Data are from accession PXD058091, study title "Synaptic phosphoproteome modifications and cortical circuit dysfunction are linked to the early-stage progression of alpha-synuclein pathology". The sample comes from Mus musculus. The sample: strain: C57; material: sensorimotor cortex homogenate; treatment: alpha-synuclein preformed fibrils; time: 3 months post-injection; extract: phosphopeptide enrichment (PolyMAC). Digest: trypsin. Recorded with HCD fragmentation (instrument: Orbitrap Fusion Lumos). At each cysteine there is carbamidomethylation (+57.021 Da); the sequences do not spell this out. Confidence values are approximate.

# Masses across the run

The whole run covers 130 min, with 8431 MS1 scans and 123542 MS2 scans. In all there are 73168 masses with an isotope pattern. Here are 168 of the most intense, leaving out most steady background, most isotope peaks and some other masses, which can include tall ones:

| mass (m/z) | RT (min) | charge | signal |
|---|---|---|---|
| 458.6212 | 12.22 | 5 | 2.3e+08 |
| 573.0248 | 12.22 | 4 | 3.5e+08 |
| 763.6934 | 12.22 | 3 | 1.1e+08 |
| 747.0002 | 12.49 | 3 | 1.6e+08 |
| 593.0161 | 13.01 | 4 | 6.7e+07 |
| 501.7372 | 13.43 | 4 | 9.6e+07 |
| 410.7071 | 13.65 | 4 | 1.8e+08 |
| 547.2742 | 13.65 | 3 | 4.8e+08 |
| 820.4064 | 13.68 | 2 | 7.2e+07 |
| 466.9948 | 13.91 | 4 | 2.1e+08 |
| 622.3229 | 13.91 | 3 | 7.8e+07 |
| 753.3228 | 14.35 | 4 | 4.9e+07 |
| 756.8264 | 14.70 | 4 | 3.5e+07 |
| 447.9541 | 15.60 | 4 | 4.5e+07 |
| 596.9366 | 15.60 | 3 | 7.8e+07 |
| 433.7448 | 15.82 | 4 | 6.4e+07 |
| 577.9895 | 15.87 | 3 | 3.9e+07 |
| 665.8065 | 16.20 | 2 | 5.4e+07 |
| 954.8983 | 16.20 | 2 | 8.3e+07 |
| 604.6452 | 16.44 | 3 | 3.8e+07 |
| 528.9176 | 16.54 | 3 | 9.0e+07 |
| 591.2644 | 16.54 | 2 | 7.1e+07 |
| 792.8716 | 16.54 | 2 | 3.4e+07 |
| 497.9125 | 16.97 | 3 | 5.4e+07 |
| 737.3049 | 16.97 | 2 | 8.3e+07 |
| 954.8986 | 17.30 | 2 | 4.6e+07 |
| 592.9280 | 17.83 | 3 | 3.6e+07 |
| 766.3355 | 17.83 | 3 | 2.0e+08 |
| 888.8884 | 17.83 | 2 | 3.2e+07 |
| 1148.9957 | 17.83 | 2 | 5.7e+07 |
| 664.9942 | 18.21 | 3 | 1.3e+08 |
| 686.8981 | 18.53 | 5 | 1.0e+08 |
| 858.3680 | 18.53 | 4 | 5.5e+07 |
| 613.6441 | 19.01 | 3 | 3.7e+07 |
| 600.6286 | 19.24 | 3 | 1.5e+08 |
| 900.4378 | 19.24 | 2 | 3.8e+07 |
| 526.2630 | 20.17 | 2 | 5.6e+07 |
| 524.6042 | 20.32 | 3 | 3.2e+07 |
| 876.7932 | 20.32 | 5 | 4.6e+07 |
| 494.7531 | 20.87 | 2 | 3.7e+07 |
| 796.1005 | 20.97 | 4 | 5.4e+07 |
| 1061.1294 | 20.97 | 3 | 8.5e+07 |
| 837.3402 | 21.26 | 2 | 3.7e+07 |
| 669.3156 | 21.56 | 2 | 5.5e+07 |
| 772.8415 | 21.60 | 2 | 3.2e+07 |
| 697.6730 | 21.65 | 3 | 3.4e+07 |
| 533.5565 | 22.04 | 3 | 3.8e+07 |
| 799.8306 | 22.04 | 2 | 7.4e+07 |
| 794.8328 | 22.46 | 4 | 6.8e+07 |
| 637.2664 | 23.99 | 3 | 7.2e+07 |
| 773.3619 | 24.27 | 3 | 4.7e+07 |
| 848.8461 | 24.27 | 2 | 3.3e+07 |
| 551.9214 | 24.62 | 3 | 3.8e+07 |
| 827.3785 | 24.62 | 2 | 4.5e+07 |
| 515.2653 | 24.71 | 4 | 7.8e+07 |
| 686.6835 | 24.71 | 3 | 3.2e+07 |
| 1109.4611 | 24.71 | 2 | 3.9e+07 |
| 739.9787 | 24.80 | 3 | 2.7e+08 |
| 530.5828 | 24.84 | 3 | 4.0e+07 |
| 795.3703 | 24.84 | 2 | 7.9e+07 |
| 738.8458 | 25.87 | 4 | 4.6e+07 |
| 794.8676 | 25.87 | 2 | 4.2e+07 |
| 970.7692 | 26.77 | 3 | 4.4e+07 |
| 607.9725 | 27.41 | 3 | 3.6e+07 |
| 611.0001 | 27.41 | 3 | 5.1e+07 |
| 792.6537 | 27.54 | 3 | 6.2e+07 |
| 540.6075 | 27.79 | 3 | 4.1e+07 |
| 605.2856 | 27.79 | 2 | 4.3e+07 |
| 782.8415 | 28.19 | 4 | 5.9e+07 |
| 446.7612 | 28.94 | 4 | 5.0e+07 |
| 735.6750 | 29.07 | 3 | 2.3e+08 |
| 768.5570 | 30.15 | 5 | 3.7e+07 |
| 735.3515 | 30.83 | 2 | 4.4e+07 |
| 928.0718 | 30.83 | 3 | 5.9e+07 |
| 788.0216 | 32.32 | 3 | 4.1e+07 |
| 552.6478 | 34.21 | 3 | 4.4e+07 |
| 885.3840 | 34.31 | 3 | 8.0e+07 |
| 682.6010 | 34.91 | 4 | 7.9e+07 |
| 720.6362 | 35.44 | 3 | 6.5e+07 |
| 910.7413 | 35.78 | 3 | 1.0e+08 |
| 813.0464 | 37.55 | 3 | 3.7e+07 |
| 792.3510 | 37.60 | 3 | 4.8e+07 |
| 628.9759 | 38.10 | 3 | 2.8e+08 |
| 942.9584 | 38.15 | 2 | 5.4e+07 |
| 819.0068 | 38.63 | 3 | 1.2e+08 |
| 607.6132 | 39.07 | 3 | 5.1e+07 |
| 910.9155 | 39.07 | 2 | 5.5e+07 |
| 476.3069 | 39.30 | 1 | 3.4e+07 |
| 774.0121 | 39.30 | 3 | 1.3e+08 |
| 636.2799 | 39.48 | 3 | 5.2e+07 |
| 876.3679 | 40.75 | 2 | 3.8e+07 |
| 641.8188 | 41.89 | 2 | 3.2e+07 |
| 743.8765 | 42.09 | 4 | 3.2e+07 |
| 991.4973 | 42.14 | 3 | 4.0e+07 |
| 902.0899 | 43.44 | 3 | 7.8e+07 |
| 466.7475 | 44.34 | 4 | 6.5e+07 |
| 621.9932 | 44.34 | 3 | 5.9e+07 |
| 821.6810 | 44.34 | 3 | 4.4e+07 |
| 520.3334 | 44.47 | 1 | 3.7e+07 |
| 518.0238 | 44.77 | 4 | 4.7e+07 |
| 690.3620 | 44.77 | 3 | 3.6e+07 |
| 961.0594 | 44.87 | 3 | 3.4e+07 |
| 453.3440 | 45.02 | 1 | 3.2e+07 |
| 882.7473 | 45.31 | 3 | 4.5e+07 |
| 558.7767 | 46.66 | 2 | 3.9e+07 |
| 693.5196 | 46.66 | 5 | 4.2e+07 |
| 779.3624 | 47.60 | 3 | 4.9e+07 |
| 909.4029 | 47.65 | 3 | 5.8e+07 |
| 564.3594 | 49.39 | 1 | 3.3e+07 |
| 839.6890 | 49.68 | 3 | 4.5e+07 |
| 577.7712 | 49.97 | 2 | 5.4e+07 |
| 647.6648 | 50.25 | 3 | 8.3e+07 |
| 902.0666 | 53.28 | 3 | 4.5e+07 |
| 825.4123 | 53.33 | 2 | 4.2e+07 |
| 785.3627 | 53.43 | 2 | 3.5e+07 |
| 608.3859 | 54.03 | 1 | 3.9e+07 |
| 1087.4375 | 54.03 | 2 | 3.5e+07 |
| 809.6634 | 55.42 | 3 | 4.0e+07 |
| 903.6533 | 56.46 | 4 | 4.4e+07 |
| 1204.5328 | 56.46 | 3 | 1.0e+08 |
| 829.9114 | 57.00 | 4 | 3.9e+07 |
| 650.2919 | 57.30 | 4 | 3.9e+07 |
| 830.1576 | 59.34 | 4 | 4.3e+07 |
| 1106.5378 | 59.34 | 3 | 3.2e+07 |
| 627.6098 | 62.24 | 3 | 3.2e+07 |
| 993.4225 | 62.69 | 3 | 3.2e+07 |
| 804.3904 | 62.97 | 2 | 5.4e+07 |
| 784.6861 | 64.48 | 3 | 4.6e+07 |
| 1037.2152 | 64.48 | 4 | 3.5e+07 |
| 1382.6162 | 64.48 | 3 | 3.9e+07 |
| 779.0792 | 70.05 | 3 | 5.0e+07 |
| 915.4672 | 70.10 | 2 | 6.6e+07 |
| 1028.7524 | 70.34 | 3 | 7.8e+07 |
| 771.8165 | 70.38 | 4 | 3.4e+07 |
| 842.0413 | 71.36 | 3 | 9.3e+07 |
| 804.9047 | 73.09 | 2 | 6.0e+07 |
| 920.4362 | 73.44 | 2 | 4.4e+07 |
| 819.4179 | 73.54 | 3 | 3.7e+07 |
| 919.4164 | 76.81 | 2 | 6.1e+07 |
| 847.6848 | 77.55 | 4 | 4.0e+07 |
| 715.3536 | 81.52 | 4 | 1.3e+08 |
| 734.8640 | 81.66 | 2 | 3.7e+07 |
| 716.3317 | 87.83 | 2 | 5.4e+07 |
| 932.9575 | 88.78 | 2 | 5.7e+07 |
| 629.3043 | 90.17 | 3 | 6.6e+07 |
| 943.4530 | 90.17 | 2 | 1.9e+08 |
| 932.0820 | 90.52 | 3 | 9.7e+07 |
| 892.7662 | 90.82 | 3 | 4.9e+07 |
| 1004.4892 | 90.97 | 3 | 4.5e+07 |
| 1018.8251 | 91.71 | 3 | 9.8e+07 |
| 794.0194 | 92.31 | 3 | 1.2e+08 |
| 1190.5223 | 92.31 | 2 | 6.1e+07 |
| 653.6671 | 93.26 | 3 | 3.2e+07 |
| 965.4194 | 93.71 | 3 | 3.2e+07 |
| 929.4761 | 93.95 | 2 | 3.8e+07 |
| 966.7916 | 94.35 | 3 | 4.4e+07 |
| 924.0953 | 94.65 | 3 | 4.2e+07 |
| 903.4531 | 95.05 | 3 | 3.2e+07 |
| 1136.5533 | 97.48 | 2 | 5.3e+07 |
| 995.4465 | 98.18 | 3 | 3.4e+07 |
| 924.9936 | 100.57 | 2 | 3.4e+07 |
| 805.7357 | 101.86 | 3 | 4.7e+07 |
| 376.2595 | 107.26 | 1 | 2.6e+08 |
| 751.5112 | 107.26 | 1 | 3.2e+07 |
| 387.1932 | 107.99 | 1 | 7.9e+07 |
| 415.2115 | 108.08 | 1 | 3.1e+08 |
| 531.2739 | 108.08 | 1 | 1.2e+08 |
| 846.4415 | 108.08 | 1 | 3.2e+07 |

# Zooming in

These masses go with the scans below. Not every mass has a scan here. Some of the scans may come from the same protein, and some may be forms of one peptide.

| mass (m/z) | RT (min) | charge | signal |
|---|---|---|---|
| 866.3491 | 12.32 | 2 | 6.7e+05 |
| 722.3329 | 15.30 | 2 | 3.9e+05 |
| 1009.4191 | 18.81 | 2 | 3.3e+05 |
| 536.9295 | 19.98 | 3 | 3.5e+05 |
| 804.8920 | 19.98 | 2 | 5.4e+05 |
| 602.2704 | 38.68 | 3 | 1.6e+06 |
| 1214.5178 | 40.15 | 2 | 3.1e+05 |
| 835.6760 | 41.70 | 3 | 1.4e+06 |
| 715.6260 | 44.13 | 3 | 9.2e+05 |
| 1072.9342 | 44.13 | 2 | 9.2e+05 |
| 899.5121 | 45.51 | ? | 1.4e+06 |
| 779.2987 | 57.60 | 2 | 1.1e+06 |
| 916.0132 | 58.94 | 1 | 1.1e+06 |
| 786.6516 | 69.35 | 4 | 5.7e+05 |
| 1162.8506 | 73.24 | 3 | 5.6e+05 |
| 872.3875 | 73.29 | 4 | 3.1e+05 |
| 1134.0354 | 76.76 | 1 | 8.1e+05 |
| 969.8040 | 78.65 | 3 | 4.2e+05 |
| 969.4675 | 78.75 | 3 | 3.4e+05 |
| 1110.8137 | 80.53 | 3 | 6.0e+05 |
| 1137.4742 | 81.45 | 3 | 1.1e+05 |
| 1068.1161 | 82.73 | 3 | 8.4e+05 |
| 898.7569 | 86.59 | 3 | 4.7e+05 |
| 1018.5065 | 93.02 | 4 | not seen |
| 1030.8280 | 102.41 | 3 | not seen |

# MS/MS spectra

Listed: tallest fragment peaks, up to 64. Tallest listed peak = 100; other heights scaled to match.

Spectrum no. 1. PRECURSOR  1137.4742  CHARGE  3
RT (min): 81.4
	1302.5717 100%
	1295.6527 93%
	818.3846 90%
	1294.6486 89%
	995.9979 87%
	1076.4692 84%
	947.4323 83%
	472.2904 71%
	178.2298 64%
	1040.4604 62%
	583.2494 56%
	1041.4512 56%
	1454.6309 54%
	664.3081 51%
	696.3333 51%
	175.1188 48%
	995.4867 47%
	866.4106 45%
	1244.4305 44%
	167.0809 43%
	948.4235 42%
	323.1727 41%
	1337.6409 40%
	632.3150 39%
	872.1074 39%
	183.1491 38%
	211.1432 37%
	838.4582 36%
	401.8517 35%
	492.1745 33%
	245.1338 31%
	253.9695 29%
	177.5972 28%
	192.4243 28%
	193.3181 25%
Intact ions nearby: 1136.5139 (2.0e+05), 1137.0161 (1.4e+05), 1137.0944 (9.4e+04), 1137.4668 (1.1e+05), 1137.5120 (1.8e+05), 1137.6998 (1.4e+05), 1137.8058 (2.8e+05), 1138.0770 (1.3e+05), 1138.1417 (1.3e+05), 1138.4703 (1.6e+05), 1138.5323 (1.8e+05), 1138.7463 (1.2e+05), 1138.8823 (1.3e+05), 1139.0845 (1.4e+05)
Labelled peaks: y1 +R = 175.12, y4 +PLS = 472.29, y7 +GEC = 818.38, y8 +E = 947.43, y9 +E = 1076.47, y11 +PE = 1302.57, b6 = 632.32, b8 +FS = 866.41, y18-H3PO4^2 = 1040.46, b13-H3PO4 = 1337.64
Matches:
  KISSESFSS(ph)LSSDYLETS(ph)PEEEGECPLSR	5%
  KISSES(ph)FSSLSSDYLETS(ph)PEEEGECPLSR	5%
  KISSESFS(ph)SLSSDYLETS(ph)PEEEGECPLSR	5%
  KISS(ph)ESFSSLSSDYLETS(ph)PEEEGECPLSR	5%
  none of these	80%
Protein: Guanylate cyclase soluble subunit alpha-2 (Gucy1a2, F8VQK3), if the peptide is right

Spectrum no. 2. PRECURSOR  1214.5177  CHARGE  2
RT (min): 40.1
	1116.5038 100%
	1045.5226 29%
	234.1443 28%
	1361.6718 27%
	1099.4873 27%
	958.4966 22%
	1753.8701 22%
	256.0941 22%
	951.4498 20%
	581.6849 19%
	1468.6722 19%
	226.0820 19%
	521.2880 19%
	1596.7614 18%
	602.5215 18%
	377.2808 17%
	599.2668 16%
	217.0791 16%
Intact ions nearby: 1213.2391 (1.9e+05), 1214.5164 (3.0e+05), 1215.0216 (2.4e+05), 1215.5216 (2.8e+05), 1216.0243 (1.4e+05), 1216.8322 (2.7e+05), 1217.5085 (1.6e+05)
Labelled peaks: y2 +SK = 234.14, y5 +STV = 521.29, y9 = 958.50, y10 +S = 1045.52, y13 +TSQ = 1361.67
Matches:
  SSSADFGTFS(ph)TSQSHQTASTVSK	15%
  SS(ph)SADFGTFSTSQSHQTASTVSK	15%
  SSS(ph)ADFGTFSTSQSHQTASTVSK	10%
  S(ph)SSADFGTFSTSQSHQTASTVSK	5%
  none of these	55%
Protein: Arf-GAP domain and FG repeat-containing protein 1 (Agfg1, Q8K2K6), if the peptide is right

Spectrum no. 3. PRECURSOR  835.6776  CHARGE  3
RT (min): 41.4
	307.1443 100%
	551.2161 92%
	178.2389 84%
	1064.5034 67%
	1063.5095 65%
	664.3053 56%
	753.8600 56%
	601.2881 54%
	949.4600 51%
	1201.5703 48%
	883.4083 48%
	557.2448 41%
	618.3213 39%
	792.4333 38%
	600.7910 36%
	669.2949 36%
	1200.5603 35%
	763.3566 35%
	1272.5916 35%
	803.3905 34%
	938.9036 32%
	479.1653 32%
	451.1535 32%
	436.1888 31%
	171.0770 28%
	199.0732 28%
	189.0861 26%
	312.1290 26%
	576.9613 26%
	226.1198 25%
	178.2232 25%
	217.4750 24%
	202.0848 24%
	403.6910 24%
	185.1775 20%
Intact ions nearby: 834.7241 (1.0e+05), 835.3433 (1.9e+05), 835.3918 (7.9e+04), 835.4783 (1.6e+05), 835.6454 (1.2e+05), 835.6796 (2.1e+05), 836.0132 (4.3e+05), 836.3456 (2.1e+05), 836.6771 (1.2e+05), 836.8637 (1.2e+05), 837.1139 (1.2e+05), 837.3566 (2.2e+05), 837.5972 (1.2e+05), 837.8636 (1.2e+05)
Labelled peaks: -
Matches: not identified

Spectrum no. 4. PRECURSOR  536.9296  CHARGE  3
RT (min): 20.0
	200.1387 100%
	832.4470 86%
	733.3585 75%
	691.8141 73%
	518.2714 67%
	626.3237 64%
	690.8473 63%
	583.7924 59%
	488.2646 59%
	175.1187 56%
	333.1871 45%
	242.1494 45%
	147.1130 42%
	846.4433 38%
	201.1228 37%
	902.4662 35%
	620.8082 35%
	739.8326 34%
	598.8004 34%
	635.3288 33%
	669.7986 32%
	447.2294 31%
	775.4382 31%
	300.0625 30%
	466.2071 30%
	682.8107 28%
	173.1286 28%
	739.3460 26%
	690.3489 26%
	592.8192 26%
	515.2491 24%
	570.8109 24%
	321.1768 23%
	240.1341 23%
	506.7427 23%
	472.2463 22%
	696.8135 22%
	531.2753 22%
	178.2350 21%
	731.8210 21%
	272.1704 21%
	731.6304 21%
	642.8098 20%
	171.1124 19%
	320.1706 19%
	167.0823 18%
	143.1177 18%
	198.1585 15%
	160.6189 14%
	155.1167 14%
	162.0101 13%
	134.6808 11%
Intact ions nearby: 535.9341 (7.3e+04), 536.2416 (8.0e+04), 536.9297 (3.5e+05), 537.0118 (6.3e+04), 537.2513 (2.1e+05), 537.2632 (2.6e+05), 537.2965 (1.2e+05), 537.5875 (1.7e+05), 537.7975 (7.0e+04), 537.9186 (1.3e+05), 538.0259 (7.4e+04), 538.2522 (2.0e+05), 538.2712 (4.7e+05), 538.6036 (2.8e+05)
Labelled peaks: y1 +R = 175.12, y3 +GT = 333.19, y4 +N = 447.23, y5 +A = 518.27, y7 +SQ = 733.36, y8 +L = 846.44, b2 +LQ = 242.15, y11-H3PO4^2 = 570.81, y12-H3PO4^2 = 635.33, y13-H2O^2 = 739.35, y13-NH3^2 = 739.83
Matches:
  LQES(ph)PKLSQANGTR	99%
Protein: Lethal(2) giant larvae protein homolog 1 (Llgl1, Q80Y17)

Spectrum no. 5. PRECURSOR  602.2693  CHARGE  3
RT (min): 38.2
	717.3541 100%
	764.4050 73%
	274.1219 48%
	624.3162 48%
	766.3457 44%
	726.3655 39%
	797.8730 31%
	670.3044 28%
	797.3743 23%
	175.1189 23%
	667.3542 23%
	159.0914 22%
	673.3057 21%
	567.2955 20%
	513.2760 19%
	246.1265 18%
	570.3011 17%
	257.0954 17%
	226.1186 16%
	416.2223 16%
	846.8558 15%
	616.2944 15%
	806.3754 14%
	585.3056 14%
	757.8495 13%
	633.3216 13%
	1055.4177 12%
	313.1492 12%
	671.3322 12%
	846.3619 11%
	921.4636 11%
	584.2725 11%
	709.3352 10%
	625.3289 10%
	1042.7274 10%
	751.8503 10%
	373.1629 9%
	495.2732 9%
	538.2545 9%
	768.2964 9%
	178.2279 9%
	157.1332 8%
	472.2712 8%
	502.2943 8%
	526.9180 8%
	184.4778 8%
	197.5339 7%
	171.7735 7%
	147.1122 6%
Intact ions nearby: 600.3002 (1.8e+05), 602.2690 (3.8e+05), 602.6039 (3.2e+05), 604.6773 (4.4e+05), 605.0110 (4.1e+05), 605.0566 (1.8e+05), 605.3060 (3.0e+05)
Labelled peaks: y1 +R = 175.12, y4 +PGS = 416.22, y5 +P = 513.28, y6 +G = 570.30, y7 +P = 667.35, y8 +P = 764.41, y12^2 = 616.29, y13^2 +N = 673.31, y14^2 +W = 766.35, y15^2 +C = 846.36, b2 +LC = 274.12, y5-H2O = 495.27, y12-H3PO4^2 = 567.30, y13-H3PO4^2 = 624.32, y14-H3PO4^2 = 717.35, y15-H3PO4^2 = 797.37, a2 = 246.13, immonium W = 159.09, y15-H3PO4^2 13C = 797.87
Matches:
  LCWNGSRS(ph)PPGPPGSR	85%
  LCWNGS(ph)RSPPGPPGSR	10%
Protein: Guanylate cyclase soluble subunit alpha-2 (Gucy1a2, F8VQK3)

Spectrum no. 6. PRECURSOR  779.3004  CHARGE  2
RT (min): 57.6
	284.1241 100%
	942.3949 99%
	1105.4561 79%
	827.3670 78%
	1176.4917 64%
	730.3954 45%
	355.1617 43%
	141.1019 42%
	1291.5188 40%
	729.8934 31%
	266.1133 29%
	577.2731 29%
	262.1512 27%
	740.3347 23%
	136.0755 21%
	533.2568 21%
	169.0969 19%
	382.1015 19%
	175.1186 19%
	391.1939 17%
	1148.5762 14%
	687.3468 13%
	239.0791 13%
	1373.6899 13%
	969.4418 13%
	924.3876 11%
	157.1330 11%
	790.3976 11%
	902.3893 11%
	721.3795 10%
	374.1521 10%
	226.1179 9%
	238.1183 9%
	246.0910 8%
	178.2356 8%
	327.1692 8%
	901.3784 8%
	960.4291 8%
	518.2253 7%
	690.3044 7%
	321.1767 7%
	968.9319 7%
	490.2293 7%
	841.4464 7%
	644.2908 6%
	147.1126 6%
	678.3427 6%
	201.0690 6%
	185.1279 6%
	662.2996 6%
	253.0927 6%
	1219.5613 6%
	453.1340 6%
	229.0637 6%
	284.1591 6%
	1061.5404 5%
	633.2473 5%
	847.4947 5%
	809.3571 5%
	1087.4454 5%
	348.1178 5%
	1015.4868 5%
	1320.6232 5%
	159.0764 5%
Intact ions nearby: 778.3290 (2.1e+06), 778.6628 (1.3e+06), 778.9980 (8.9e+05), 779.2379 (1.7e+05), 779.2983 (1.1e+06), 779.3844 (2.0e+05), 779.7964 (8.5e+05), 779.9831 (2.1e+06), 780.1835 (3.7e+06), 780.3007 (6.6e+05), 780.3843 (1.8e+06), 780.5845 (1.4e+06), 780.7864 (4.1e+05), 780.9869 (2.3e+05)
Labelled peaks: y1 +R = 175.12, y2 +S = 262.15, y3 +E = 391.19, y4 +W = 577.27, y5 +Y = 740.33, y6 +S = 827.37, y7 +D = 942.39, y8 +Y = 1105.46, y9 +A = 1176.49, y10 +D = 1291.52, b3 +S(ph)VD = 382.10, b4 +A = 453.13, y6-H2O = 809.36, y7-H2O = 924.39, y8-H2O = 1087.45, b2-H3PO4 = 169.10, b3-H3PO4 = 284.12, b4-H3PO4 = 355.16, b5-H3PO4 = 518.23, b6-H3PO4 = 633.25, a2 = 239.08, immonium Y = 136.08
Matches:
  S(ph)VDAYDSYWESR	99%
Protein: Spermatogenesis-associated protein 2 (Spata2, Q8K004)

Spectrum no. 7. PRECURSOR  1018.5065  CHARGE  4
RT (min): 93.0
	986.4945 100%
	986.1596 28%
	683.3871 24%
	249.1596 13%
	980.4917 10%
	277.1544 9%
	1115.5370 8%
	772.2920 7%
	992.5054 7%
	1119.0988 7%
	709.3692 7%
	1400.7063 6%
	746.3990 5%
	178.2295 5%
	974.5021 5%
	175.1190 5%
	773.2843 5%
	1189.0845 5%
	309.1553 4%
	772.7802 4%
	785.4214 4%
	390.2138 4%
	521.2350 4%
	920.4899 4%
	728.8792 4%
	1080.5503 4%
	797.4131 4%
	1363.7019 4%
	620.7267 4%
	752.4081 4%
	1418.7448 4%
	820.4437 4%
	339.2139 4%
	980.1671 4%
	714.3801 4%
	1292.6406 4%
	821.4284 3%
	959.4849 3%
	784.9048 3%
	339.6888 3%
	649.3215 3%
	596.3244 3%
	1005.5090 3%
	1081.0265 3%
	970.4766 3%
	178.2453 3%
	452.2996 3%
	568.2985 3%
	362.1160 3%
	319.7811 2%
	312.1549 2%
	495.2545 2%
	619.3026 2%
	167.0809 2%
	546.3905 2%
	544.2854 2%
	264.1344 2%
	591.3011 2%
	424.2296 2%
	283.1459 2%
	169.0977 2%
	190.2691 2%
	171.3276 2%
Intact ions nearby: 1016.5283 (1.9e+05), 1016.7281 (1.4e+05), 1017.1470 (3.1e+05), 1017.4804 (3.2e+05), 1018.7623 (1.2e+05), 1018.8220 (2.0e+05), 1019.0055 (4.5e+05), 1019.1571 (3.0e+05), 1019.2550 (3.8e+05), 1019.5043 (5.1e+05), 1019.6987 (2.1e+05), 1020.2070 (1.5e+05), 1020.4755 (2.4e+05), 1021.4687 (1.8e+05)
Labelled peaks: y3 +GWK = 390.21, y6 +PPV = 683.39, y10 = 1115.54, b2 +LY = 277.15, b3 +F = 424.23, b4 +A = 495.25, b8 = 974.50, b14^2 = 784.90, b15^2 +A = 820.44, b20^2 = 1080.55, b26^3 = 986.16, y7-H3PO4 = 752.41, y9-H3PO4 = 920.49, y12-H3PO4^2 = 649.32, a2 = 249.16, PPN internal = 309.16, PPNPD internal = 521.24
Matches:
  LYFAQTLHIGSSHLAPPNPDKQFLIS(ph)PPAS(ph)PPVGWK	85%
  none of these	15%
Protein: Calcipressin-1 (Rcan1, Q9JHG6)

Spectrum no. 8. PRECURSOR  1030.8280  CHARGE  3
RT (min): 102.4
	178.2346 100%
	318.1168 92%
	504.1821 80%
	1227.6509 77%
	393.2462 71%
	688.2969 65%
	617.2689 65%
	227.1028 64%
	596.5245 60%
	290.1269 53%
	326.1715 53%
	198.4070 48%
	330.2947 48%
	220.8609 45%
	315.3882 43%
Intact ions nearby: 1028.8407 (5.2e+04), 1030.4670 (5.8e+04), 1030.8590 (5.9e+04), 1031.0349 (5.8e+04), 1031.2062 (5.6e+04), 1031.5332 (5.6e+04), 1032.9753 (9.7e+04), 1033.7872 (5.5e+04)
Labelled peaks: -
Matches: not identified

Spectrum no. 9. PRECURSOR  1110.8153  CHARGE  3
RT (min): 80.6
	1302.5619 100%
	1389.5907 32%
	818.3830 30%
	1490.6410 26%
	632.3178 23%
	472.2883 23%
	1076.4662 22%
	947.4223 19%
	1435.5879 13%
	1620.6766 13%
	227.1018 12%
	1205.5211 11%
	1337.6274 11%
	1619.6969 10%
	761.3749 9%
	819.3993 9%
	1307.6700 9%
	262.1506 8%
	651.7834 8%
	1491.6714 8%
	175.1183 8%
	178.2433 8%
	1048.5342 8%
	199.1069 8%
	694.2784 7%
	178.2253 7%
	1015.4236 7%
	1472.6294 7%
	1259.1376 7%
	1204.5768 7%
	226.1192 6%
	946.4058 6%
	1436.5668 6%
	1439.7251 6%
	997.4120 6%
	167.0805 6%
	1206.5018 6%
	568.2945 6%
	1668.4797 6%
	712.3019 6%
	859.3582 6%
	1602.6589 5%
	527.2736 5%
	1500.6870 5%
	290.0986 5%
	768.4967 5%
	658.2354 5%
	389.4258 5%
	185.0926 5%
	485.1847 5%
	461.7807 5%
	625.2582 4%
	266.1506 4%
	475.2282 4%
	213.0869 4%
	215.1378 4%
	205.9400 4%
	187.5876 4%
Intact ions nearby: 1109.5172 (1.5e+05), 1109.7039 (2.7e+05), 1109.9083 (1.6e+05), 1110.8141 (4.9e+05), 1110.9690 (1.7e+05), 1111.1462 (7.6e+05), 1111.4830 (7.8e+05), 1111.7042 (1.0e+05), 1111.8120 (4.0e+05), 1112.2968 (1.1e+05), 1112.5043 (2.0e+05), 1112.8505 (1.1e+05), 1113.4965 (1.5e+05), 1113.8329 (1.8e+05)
Labelled peaks: y1 +R = 175.12, y2 +S = 262.15, y4 +PL = 472.29, y5 +C = 632.32, y7 +GE = 818.38, y8 +E = 947.42, y9 +E = 1076.47, y10 +E = 1205.52, y11 +P = 1302.56, y11^2 = 651.78, y12 +S = 1389.59, y13 +T = 1490.64, y14 +E = 1619.70, b5 = 625.26, b7 +SF = 859.36, b13 = 1435.59, y13-H2O = 1472.63, y14-NH3 = 1602.66, y17-NH3^2 = 997.41, b6-H2O = 694.28, b9-H2O = 1015.42, b10-H3PO4 = 1048.53, b13-H3PO4 = 1337.63, b14-H3PO4 = 1500.69, SP-H2O internal = 167.08, SP internal = 185.09, PE-CO internal = 199.11, PE internal = 227.10, SSD internal = 290.10, PEEE internal = 485.18
Matches:
  KIS(ph)SESFSSLSSDYLETSPEEEGECPLSR	60%
  KISS(ph)ESFSSLSSDYLETSPEEEGECPLSR	35%
Protein: Guanylate cyclase soluble subunit alpha-2 (Gucy1a2, F8VQK3)

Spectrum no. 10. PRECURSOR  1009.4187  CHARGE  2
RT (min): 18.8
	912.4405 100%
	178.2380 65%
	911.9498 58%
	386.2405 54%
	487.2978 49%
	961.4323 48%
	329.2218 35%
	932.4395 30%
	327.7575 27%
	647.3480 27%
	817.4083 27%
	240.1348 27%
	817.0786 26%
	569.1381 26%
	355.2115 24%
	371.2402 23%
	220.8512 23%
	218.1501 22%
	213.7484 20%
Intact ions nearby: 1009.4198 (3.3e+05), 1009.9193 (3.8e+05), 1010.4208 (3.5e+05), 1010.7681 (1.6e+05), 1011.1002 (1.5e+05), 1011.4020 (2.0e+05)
Labelled peaks: y2 +AK = 218.15, y4 +PA = 386.24, b3 +TLR = 371.24
Matches:
  TLRAPS(ph)ESS(ph)DDQGQPAAK	20%
  TLRAPSES(ph)S(ph)DDQGQPAAK	20%
  TLRAPS(ph)ES(ph)SDDQGQPAAK	15%
  none of these	45%
Protein: Protein turtle homolog B (Igsf9b, E9PZ19), if the peptide is right

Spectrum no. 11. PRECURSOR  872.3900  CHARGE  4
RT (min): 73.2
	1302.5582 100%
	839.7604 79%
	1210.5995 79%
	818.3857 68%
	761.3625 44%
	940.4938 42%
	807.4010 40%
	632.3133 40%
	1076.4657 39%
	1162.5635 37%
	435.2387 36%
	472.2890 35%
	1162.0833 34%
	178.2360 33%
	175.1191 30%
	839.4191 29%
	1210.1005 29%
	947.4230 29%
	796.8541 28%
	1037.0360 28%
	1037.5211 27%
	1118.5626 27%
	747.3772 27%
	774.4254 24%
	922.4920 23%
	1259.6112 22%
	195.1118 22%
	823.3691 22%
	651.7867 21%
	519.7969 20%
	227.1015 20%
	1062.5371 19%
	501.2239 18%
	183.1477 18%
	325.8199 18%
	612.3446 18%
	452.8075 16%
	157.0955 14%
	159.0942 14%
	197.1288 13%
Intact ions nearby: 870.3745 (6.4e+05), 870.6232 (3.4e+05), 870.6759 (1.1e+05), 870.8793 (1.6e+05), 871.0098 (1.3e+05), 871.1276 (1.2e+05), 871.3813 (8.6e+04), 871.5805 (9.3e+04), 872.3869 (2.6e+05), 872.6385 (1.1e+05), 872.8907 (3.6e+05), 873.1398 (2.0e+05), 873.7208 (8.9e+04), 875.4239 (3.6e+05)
Labelled peaks: y1 +R = 175.12, y4 +PLS = 472.29, y5 +C = 632.31, y6 +E = 761.36, y7 +G = 818.39, y8 +E = 947.42, y9 +E = 1076.47, y11 +PE = 1302.56, y11^2 = 651.79, b14-H3PO4^2 = 747.38
Matches:
  RKIS(ph)SESFSSLSSDYLETSPEEEGECPLSR	15%
  RKISSES(ph)FSSLSSDYLETSPEEEGECPLSR	15%
  RKISS(ph)ESFSSLSSDYLETSPEEEGECPLSR	15%
  RKISSESFS(ph)SLSSDYLETSPEEEGECPLSR	15%
  none of these	40%
Protein: Guanylate cyclase soluble subunit alpha-2 (Gucy1a2, F8VQK3), if the peptide is right

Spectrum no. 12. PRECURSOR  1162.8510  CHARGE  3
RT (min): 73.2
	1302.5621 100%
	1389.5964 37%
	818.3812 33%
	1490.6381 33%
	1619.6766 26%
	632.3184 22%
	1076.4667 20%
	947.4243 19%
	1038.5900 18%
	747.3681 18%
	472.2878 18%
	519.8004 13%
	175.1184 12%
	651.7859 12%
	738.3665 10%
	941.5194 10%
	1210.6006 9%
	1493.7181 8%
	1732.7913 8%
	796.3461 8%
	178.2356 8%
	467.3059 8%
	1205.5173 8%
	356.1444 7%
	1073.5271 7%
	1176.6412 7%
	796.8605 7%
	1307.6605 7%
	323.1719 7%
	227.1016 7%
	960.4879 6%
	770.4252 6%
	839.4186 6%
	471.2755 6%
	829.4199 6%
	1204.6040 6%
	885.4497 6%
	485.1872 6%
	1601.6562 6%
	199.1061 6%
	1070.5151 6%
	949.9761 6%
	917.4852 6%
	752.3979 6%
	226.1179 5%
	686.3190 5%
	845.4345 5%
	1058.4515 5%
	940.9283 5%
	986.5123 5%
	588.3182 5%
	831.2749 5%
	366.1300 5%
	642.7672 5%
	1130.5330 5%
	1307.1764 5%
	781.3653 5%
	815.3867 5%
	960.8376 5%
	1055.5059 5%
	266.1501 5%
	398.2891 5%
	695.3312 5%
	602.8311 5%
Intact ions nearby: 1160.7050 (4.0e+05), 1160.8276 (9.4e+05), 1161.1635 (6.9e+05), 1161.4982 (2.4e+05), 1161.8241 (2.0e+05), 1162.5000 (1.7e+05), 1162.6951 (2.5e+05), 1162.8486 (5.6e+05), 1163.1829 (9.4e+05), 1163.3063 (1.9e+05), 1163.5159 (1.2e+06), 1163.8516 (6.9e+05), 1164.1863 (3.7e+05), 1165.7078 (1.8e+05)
Labelled peaks: y1 +R = 175.12, y4 +PLS = 472.29, y5 +C = 632.32, y7 +GE = 818.38, y8 +E = 947.42, y9 +E = 1076.47, y10 +E = 1205.52, y11 +P = 1302.56, y11^2 = 651.79, y12 +S = 1389.60, y13 +T = 1490.64, y14 +E = 1619.68, y15 +L = 1732.79, y28^2 = 1601.66, b3 +RKI = 398.29, b6 +S(ph)SE = 781.37, b12^2 = 695.33, b14^2 +SD = 796.35, y9-H2O = 1058.45, b4-H3PO4 = 467.31, b7-H3PO4 = 770.43, b8-H3PO4 = 917.49, b12-H2O^2 = 686.32, b14-H3PO4 = 1493.72, b14-H3PO4^2 = 747.37, b16-H3PO4^2 = 885.45, b17-H3PO4^2 = 949.98, PE-CO internal = 199.11, PE internal = 227.10, PEE internal = 356.14, SDY internal = 366.13, PEEE internal = 485.19
Matches:
  RKIS(ph)SESFSSLSSDYLETSPEEEGECPLSR	45%
  RKISS(ph)ESFSSLSSDYLETSPEEEGECPLSR	20%
  RKISSES(ph)FSSLSSDYLETSPEEEGECPLSR	15%
  RKISSESFS(ph)SLSSDYLETSPEEEGECPLSR	5%
  none of these	15%
Protein: Guanylate cyclase soluble subunit alpha-2 (Gucy1a2, F8VQK3)

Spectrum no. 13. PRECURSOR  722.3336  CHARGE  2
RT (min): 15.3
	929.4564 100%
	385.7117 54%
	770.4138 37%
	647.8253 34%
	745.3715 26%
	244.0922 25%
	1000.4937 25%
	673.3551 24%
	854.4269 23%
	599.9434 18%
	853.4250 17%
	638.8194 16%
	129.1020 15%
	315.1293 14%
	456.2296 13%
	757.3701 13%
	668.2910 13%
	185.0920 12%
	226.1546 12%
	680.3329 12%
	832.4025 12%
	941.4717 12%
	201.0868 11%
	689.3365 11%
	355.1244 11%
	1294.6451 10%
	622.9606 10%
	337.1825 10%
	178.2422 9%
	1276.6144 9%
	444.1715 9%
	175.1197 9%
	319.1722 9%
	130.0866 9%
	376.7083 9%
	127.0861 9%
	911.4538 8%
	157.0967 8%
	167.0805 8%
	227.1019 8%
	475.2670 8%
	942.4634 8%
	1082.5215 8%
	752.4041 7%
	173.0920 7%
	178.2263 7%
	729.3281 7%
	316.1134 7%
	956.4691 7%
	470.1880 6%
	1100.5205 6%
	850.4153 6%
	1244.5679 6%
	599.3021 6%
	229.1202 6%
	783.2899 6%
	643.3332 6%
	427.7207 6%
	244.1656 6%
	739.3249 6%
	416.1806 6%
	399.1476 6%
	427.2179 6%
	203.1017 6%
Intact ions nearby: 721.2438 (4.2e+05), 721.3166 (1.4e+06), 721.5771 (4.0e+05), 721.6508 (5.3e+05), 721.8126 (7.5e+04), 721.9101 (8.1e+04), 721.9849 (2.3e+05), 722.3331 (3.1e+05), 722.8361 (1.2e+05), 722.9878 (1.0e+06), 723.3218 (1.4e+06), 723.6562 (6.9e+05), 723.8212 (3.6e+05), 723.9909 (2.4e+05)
Labelled peaks: y2 +PK = 244.17, y7 = 745.37, y8 +S = 832.40, y9 +P = 929.46, y10 +A = 1000.49, b2 +AE = 201.09, b3 +D = 316.11, b5 +GA = 444.17, y1-H2O = 129.10, y1-NH3 = 130.09, y2-H2O = 226.15, y9-H2O = 911.45, y9-H2O^2 = 456.23, b4-H2O = 355.12, a2 = 173.09, DGA internal = 244.09, DGAA internal = 315.13
Matches:
  AEDGAAPSPSSETPK	99%
Protein: Myristoylated alanine-rich C-kinase substrate (Marcks, P26645)

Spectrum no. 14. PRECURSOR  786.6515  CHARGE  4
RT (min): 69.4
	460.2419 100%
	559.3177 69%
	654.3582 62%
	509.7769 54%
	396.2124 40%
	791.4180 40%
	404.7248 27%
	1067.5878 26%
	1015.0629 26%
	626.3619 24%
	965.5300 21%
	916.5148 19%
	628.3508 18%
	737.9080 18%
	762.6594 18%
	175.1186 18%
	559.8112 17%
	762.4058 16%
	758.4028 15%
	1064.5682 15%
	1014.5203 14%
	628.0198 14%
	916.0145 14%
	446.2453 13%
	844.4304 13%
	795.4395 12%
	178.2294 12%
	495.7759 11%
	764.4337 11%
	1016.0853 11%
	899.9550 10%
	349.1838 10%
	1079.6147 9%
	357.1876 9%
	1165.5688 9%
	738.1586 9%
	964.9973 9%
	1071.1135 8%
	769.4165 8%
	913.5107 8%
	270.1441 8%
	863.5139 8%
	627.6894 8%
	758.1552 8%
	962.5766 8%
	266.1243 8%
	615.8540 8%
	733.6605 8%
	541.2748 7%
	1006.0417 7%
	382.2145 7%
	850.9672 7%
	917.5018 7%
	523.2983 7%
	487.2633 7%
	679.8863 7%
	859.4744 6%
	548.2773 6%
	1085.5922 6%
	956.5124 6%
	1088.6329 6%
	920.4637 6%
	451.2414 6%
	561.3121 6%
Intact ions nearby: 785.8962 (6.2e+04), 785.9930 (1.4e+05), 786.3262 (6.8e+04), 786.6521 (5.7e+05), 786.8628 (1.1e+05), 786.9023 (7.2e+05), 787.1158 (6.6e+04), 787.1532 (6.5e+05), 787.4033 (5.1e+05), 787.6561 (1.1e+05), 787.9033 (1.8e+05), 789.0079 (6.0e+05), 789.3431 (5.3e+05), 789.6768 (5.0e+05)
Labelled peaks: y1 +R = 175.12, y3 +SS = 349.18, y5 +PL = 559.32, y10 = 1165.57, b3 +RAE = 357.19, b5 +PS = 541.27, b6 +L = 654.36, b7 +H = 791.42, b7^2 = 396.21, b8^2 +Q = 460.24, b9^2 +V = 509.78, b11^2 +VL = 615.85, b12^2 +Q = 679.89, y10-H3PO4 = 1067.59, y15-H3PO4^2 = 844.43, y17-H3PO4^2 = 965.00, b8-H2O^2 = 451.24, a6 = 626.36, HQ internal = 266.12
Matches:
  RAEPSLHQVVLQPSRLS(ph)PLTQS(ph)PLSSR	80%
  RAEPSLHQVVLQPS(ph)RLSPLTQS(ph)PLSSR	15%
Protein: Protein turtle homolog B (Igsf9b, E9PZ19)

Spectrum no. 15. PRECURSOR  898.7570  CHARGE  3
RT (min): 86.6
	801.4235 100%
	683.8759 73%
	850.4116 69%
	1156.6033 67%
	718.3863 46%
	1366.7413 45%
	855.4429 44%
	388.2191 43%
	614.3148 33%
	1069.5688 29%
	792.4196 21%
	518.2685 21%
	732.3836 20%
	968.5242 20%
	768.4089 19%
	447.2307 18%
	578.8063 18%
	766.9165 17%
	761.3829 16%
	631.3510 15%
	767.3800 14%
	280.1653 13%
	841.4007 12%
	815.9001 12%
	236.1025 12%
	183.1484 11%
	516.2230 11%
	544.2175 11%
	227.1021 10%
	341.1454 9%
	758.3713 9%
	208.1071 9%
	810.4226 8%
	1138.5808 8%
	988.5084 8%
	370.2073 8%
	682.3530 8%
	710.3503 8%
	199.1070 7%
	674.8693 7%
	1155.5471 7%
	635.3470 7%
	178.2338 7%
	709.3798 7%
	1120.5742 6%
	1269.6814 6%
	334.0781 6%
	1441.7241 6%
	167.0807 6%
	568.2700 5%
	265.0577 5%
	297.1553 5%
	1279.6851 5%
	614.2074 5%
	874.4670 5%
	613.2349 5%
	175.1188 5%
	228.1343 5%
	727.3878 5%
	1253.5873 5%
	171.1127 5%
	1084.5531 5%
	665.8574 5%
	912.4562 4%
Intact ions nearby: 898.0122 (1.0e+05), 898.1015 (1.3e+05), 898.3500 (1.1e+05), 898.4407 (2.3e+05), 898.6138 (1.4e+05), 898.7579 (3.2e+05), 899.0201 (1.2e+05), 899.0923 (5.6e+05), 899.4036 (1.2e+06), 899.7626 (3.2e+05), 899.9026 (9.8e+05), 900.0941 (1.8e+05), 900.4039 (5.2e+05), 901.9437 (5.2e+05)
Labelled peaks: y4 = 388.22, y6 +PE = 614.31, y7 +F = 761.38, y8 +L = 874.47, y9 +N = 988.51, y13 = 1441.72, b2 +AV = 171.11, b3 +G = 228.13, y4-H2O = 370.21, b4-H2O = 297.16, b14-H3PO4 = 1155.55
Matches:
  AVGSMPTAGSAGS(ph)VPENLNLFPEPGSK	25%
  AVGS(ph)MPTAGSAGSVPENLNLFPEPGSK	25%
  AVGSMPT(ph)AGSAGSVPENLNLFPEPGSK	20%
  AVGSMPTAGS(ph)AGSVPENLNLFPEPGSK	15%
Protein: Stromal membrane-associated protein 2 (Smap2, Q7TN29)

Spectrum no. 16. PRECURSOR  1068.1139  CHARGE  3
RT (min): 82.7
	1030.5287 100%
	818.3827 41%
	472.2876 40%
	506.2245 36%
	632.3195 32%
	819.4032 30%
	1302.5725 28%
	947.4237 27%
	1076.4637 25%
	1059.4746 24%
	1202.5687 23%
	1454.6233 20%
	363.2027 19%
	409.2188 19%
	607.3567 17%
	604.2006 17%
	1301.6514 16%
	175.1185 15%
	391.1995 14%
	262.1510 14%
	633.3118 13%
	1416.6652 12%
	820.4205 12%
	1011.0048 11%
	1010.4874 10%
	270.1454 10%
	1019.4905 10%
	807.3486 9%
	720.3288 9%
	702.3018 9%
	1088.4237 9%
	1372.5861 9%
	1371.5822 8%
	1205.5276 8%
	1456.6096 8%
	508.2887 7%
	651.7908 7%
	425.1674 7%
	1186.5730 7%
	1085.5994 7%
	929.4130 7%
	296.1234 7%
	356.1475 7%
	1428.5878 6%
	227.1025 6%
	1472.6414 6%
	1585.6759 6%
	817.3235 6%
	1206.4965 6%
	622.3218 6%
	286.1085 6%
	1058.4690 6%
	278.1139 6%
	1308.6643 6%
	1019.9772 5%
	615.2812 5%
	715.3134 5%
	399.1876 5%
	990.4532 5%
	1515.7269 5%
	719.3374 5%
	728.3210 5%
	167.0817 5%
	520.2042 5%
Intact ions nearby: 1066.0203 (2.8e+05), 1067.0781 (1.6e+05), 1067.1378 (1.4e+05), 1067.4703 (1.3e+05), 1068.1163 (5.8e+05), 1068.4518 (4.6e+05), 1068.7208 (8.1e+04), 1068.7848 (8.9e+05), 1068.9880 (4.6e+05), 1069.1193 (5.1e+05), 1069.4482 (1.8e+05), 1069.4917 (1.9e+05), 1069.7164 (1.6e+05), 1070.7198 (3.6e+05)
Labelled peaks: y1 +R = 175.12, y2 +S = 262.15, y4 +PL = 472.29, y5 +C = 632.32, y7 +GE = 818.38, y8 +E = 947.42, y9 +E = 1076.46, y11 +PE = 1302.57, y11^2 = 651.79, y8-H2O = 929.41, y9-H2O = 1058.47, y12-H3PO4 = 1371.58, y13-H3PO4 = 1472.64, b3-H2O = 270.15, b4-H2O = 399.19, b7-H2O = 720.33, b8-H2O = 807.35, b13-H2O = 1372.59, PEE internal = 356.15
Matches:
  ISSESFSSLSSDYLETS(ph)PEEEGECPLSR	75%
  none of these	25%
Protein: Guanylate cyclase soluble subunit alpha-2 (Gucy1a2, F8VQK3), if the peptide is right

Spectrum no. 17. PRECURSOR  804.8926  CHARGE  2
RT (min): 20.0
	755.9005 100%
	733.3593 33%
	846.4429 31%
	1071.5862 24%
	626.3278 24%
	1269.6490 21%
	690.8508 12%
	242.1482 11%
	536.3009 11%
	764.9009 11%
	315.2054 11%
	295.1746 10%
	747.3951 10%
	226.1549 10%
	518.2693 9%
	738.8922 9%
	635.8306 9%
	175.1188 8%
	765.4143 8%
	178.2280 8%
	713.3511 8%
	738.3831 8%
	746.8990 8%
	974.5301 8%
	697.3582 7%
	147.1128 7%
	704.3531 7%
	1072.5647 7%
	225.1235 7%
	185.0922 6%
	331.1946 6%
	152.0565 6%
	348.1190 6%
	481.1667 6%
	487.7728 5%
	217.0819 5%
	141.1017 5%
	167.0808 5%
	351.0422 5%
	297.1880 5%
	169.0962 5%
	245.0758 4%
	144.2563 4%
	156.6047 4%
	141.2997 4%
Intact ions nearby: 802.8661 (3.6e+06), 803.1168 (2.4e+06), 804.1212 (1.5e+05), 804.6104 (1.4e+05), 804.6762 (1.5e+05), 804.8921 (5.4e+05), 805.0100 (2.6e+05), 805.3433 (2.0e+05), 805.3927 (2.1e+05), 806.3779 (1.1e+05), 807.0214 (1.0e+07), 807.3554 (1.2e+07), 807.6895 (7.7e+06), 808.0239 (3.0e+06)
The same neutral mass as scan 4, in a different charge state and at about the same time. Recurring here: that scan's b2, y1, y5, y7 and y8.
Labelled peaks: y1 +R = 175.12, y5 = 518.27, y7 +SQ = 733.36, y8 +L = 846.44, y9 +K = 974.53, y9^2 = 487.77, y10 +P = 1071.59, y10^2 = 536.30, b2 +LQ = 242.15, y12-H3PO4 = 1269.65, b2-NH3 = 225.12, prec-H3PO4^2 = 755.90, PK internal = 226.15
Matches:
  LQES(ph)PKLSQANGTR	99%
Protein: Lethal(2) giant larvae protein homolog 1 (Llgl1, Q80Y17)

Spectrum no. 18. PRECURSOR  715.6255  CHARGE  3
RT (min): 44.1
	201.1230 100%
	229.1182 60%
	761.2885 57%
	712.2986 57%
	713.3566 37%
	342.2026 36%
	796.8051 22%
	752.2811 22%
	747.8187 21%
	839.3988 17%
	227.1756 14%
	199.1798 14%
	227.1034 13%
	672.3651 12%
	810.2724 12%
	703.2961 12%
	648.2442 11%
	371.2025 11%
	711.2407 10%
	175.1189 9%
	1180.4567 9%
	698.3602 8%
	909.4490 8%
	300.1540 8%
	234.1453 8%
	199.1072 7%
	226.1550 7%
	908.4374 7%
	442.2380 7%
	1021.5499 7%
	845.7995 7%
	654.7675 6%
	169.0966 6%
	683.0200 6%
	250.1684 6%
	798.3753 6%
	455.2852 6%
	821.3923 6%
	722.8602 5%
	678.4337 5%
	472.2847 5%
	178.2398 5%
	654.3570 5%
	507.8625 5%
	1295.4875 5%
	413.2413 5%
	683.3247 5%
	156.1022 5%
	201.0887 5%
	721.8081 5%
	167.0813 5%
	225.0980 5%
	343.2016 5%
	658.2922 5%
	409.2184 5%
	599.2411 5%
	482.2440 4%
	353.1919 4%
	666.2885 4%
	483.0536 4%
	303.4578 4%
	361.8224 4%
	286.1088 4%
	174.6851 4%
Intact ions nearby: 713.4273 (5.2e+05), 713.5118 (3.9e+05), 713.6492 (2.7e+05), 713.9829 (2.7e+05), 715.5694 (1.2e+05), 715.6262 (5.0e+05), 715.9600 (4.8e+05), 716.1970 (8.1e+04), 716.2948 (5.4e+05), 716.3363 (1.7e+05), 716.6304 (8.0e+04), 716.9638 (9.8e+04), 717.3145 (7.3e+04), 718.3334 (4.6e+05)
Labelled peaks: y2 +SK = 234.15, y3 +H = 371.20, y4 +A = 442.24, y7 +PSS = 713.36, y14^2 = 810.27, y15^2 +A = 845.80, b2 +DI = 229.12, b3 +I = 342.20, b4 +L = 455.29, y3-H2O = 353.19, y9-H3PO4 = 839.40, y12-H3PO4 = 1295.49, y12-H3PO4^2 = 648.24, y14-H3PO4^2 = 761.29, y15-H3PO4^2 = 796.81, a2 = 201.12, AP internal = 169.10, PE-CO internal = 199.11, II-CO internal = 199.18, HS internal = 225.10, PE internal = 227.10, II internal = 227.18
Matches:
  DIILAPES(ph)CEGS(ph)PSSAHSK	99%
Protein: Lethal(2) giant larvae protein homolog 1 (Llgl1, Q80Y17)

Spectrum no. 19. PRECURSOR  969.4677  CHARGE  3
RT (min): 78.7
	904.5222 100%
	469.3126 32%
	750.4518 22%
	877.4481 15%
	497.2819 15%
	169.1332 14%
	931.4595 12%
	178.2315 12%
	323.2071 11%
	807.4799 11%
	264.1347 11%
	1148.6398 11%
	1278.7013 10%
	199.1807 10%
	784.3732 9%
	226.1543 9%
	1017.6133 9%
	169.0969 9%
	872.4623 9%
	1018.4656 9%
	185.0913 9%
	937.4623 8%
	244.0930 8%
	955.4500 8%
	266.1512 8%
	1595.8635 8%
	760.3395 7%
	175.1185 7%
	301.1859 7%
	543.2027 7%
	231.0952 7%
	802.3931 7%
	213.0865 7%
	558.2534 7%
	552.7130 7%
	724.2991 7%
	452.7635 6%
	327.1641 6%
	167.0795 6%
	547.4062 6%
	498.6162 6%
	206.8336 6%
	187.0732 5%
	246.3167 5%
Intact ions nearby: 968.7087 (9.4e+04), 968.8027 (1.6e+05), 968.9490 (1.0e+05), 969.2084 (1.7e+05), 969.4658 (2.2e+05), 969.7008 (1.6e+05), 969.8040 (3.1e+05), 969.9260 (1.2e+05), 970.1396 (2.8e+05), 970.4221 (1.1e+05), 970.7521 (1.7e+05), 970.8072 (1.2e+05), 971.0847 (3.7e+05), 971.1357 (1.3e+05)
Labelled peaks: y4 = 469.31, y7 +PPS = 750.45, y8 +G = 807.48, y9 +P = 904.52, y9^2 = 452.76, y10 +L = 1017.61, y11 +M = 1148.64, b2 +NE = 244.09, b7 = 802.39, b7-H2O = 784.37, b8-H2O = 931.46, b9-H3PO4 = 1018.47, PS-H2O internal = 167.08, PS internal = 185.09, ET-H2O internal = 213.09, PK internal = 226.15, ET internal = 231.10, PPK internal = 323.21
Matches:
  NESKETLFS(ph)PVSTEEMLPGPPSPPKK	60%
  NESKETLFSPVS(ph)TEEMLPGPPSPPKK	10%
  NES(ph)KETLFSPVSTEEMLPGPPSPPKK	5%
  NESKETLFSPVST(ph)EEMLPGPPSPPKK	5%
  none of these	20%
Protein: Solute carrier family 15 member 2 (Slc15a2, Q9ES07)

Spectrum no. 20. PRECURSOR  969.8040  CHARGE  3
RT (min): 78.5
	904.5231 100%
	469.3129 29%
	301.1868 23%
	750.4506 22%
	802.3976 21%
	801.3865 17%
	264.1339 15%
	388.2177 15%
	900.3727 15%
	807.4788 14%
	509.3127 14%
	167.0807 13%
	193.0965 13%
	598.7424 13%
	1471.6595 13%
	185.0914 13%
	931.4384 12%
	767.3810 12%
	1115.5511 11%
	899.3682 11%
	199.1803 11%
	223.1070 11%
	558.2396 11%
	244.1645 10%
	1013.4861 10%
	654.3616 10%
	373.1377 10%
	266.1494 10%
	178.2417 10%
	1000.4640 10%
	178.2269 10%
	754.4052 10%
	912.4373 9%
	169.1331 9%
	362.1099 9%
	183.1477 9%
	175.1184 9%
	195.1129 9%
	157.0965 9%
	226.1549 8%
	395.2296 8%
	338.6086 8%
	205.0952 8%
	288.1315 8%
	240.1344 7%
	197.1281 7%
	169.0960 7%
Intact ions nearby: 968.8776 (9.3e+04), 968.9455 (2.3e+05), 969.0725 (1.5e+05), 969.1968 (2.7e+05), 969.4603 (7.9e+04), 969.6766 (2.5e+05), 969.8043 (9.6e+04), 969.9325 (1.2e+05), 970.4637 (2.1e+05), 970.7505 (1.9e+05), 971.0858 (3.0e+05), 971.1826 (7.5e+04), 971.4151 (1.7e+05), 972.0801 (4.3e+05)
Labelled peaks: y4 = 469.31, y7 +PPS = 750.45, y8 +G = 807.48, y9 +P = 904.52, y10^2 +L = 509.31, y14^2 = 754.41, b7 = 802.40, y8-H2O^2 = 395.23, b8-H2O = 931.44, b10-H3PO4 = 1115.55, b10-NH3^2 = 598.74
Matches:
  NESKETLFS(ph)PVSTEEMLPGPPSPPKK with an M+1 precursor	60%
  NESKETLFSPVS(ph)TEEMLPGPPSPPKK with an M+1 precursor	20%
  NESKETLFSPVST(ph)EEMLPGPPSPPKK with an M+1 precursor	5%
Protein: Solute carrier family 15 member 2 (Slc15a2, Q9ES07)

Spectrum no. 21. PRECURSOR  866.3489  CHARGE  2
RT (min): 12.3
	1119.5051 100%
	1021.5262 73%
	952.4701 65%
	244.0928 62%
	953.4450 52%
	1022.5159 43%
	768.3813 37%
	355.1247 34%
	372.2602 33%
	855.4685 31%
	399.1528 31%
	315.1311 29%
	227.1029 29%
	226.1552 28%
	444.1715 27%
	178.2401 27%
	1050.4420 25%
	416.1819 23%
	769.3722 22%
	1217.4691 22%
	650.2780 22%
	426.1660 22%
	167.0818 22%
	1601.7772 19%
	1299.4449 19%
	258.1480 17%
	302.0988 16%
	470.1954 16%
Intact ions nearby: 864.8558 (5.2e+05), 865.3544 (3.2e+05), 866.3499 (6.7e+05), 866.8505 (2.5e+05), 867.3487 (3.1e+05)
Labelled peaks: y3 +PKK = 372.26, y8 = 953.45, y10 +PS(ph) = 1217.47, b5 = 444.17, y8-H3PO4 = 855.47, y10-H3PO4 = 1119.51, b4-H2O = 355.12, b5-H2O = 426.17, DGA internal = 244.09, EDG internal = 302.10, DGAA internal = 315.13
Matches:
  AEDGAAPS(ph)PSSET(ph)PKK	55%
  AEDGAAPS(ph)PSS(ph)ETPKK	25%
  AEDGAAPS(ph)PS(ph)SETPKK	10%
Protein: Myristoylated alanine-rich C-kinase substrate (Marcks, P26645)

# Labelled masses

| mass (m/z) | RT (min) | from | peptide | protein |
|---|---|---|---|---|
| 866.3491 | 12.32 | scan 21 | AEDGAAPS(ph)PSSET(ph)PKK (site uncertain) | Marcks |
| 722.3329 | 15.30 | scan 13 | AEDGAAPSPSSETPK | Marcks |
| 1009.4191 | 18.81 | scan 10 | TLRAPS(ph)ESS(ph)DDQGQPAAK (only a guess) | Igsf9b, if the peptide is right |
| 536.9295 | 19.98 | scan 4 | LQES(ph)PKLSQANGTR | Llgl1 |
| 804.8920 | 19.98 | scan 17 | LQES(ph)PKLSQANGTR | Llgl1 |
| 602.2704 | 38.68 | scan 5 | LCWNGSRS(ph)PPGPPGSR (site uncertain) | Gucy1a2 |
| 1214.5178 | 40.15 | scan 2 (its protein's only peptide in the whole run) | SSSADFGTFS(ph)TSQSHQTASTVSK (only a guess) | Agfg1, if the peptide is right (rests on one peptide) |
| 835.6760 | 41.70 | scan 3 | no label | - |
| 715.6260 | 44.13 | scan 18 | DIILAPES(ph)CEGS(ph)PSSAHSK | Llgl1 |
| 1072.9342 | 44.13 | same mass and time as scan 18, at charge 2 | DIILAPES(ph)CEGS(ph)PSSAHSK | Llgl1 |
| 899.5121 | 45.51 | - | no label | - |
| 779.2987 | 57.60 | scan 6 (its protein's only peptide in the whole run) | S(ph)VDAYDSYWESR | Spata2 (rests on one peptide) |
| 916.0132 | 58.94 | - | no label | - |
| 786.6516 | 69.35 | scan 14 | RAEPSLHQVVLQPSRLS(ph)PLTQS(ph)PLSSR (site uncertain) | Igsf9b |
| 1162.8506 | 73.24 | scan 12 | RKIS(ph)SESFSSLSSDYLETSPEEEGECPLSR (site uncertain) | Gucy1a2 |
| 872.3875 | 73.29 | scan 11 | RKIS(ph)SESFSSLSSDYLETSPEEEGECPLSR (only a guess) | Gucy1a2, if the peptide is right |
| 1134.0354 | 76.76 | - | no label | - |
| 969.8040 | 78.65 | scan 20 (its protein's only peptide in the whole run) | NESKETLFS(ph)PVSTEEMLPGPPSPPKK with an M+1 precursor (site uncertain) | Slc15a2 (rests on one peptide) |
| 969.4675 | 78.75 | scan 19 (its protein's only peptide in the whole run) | NESKETLFS(ph)PVSTEEMLPGPPSPPKK (site uncertain) | Slc15a2 (rests on one peptide) |
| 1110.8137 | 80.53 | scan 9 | KIS(ph)SESFSSLSSDYLETSPEEEGECPLSR (site uncertain) | Gucy1a2 |
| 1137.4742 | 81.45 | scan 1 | KISSESFSS(ph)LSSDYLETS(ph)PEEEGECPLSR (only a guess) | Gucy1a2, if the peptide is right |
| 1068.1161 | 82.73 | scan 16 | ISSESFSSLSSDYLETS(ph)PEEEGECPLSR (uncertain) | Gucy1a2, if the peptide is right |
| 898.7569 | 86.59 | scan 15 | AVGSMPTAGSAGS(ph)VPENLNLFPEPGSK (site uncertain) | Smap2 |
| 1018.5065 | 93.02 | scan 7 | LYFAQTLHIGSSHLAPPNPDKQFLIS(ph)PPAS(ph)PPVGWK | Rcan1 |
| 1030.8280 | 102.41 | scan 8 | no label | - |

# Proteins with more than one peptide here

- Scans 4, 17 and 18: 2 peptides of Lethal(2) giant larvae protein homolog 1 (Llgl1, Q80Y17). These scans cover residues 961-993 of its 1036 residues.
- Scans 5, 9 and 12: 3 peptides of Guanylate cyclase soluble subunit alpha-2 (Gucy1a2, F8VQK3). These scans cover residues 4-49 of its 730 residues. Scans 1, 11 and 16 may belong here too.
- Scans 13 and 21: 2 peptides of Myristoylated alanine-rich C-kinase substrate (Marcks, P26645). These scans cover residues 131-146 of its 309 residues.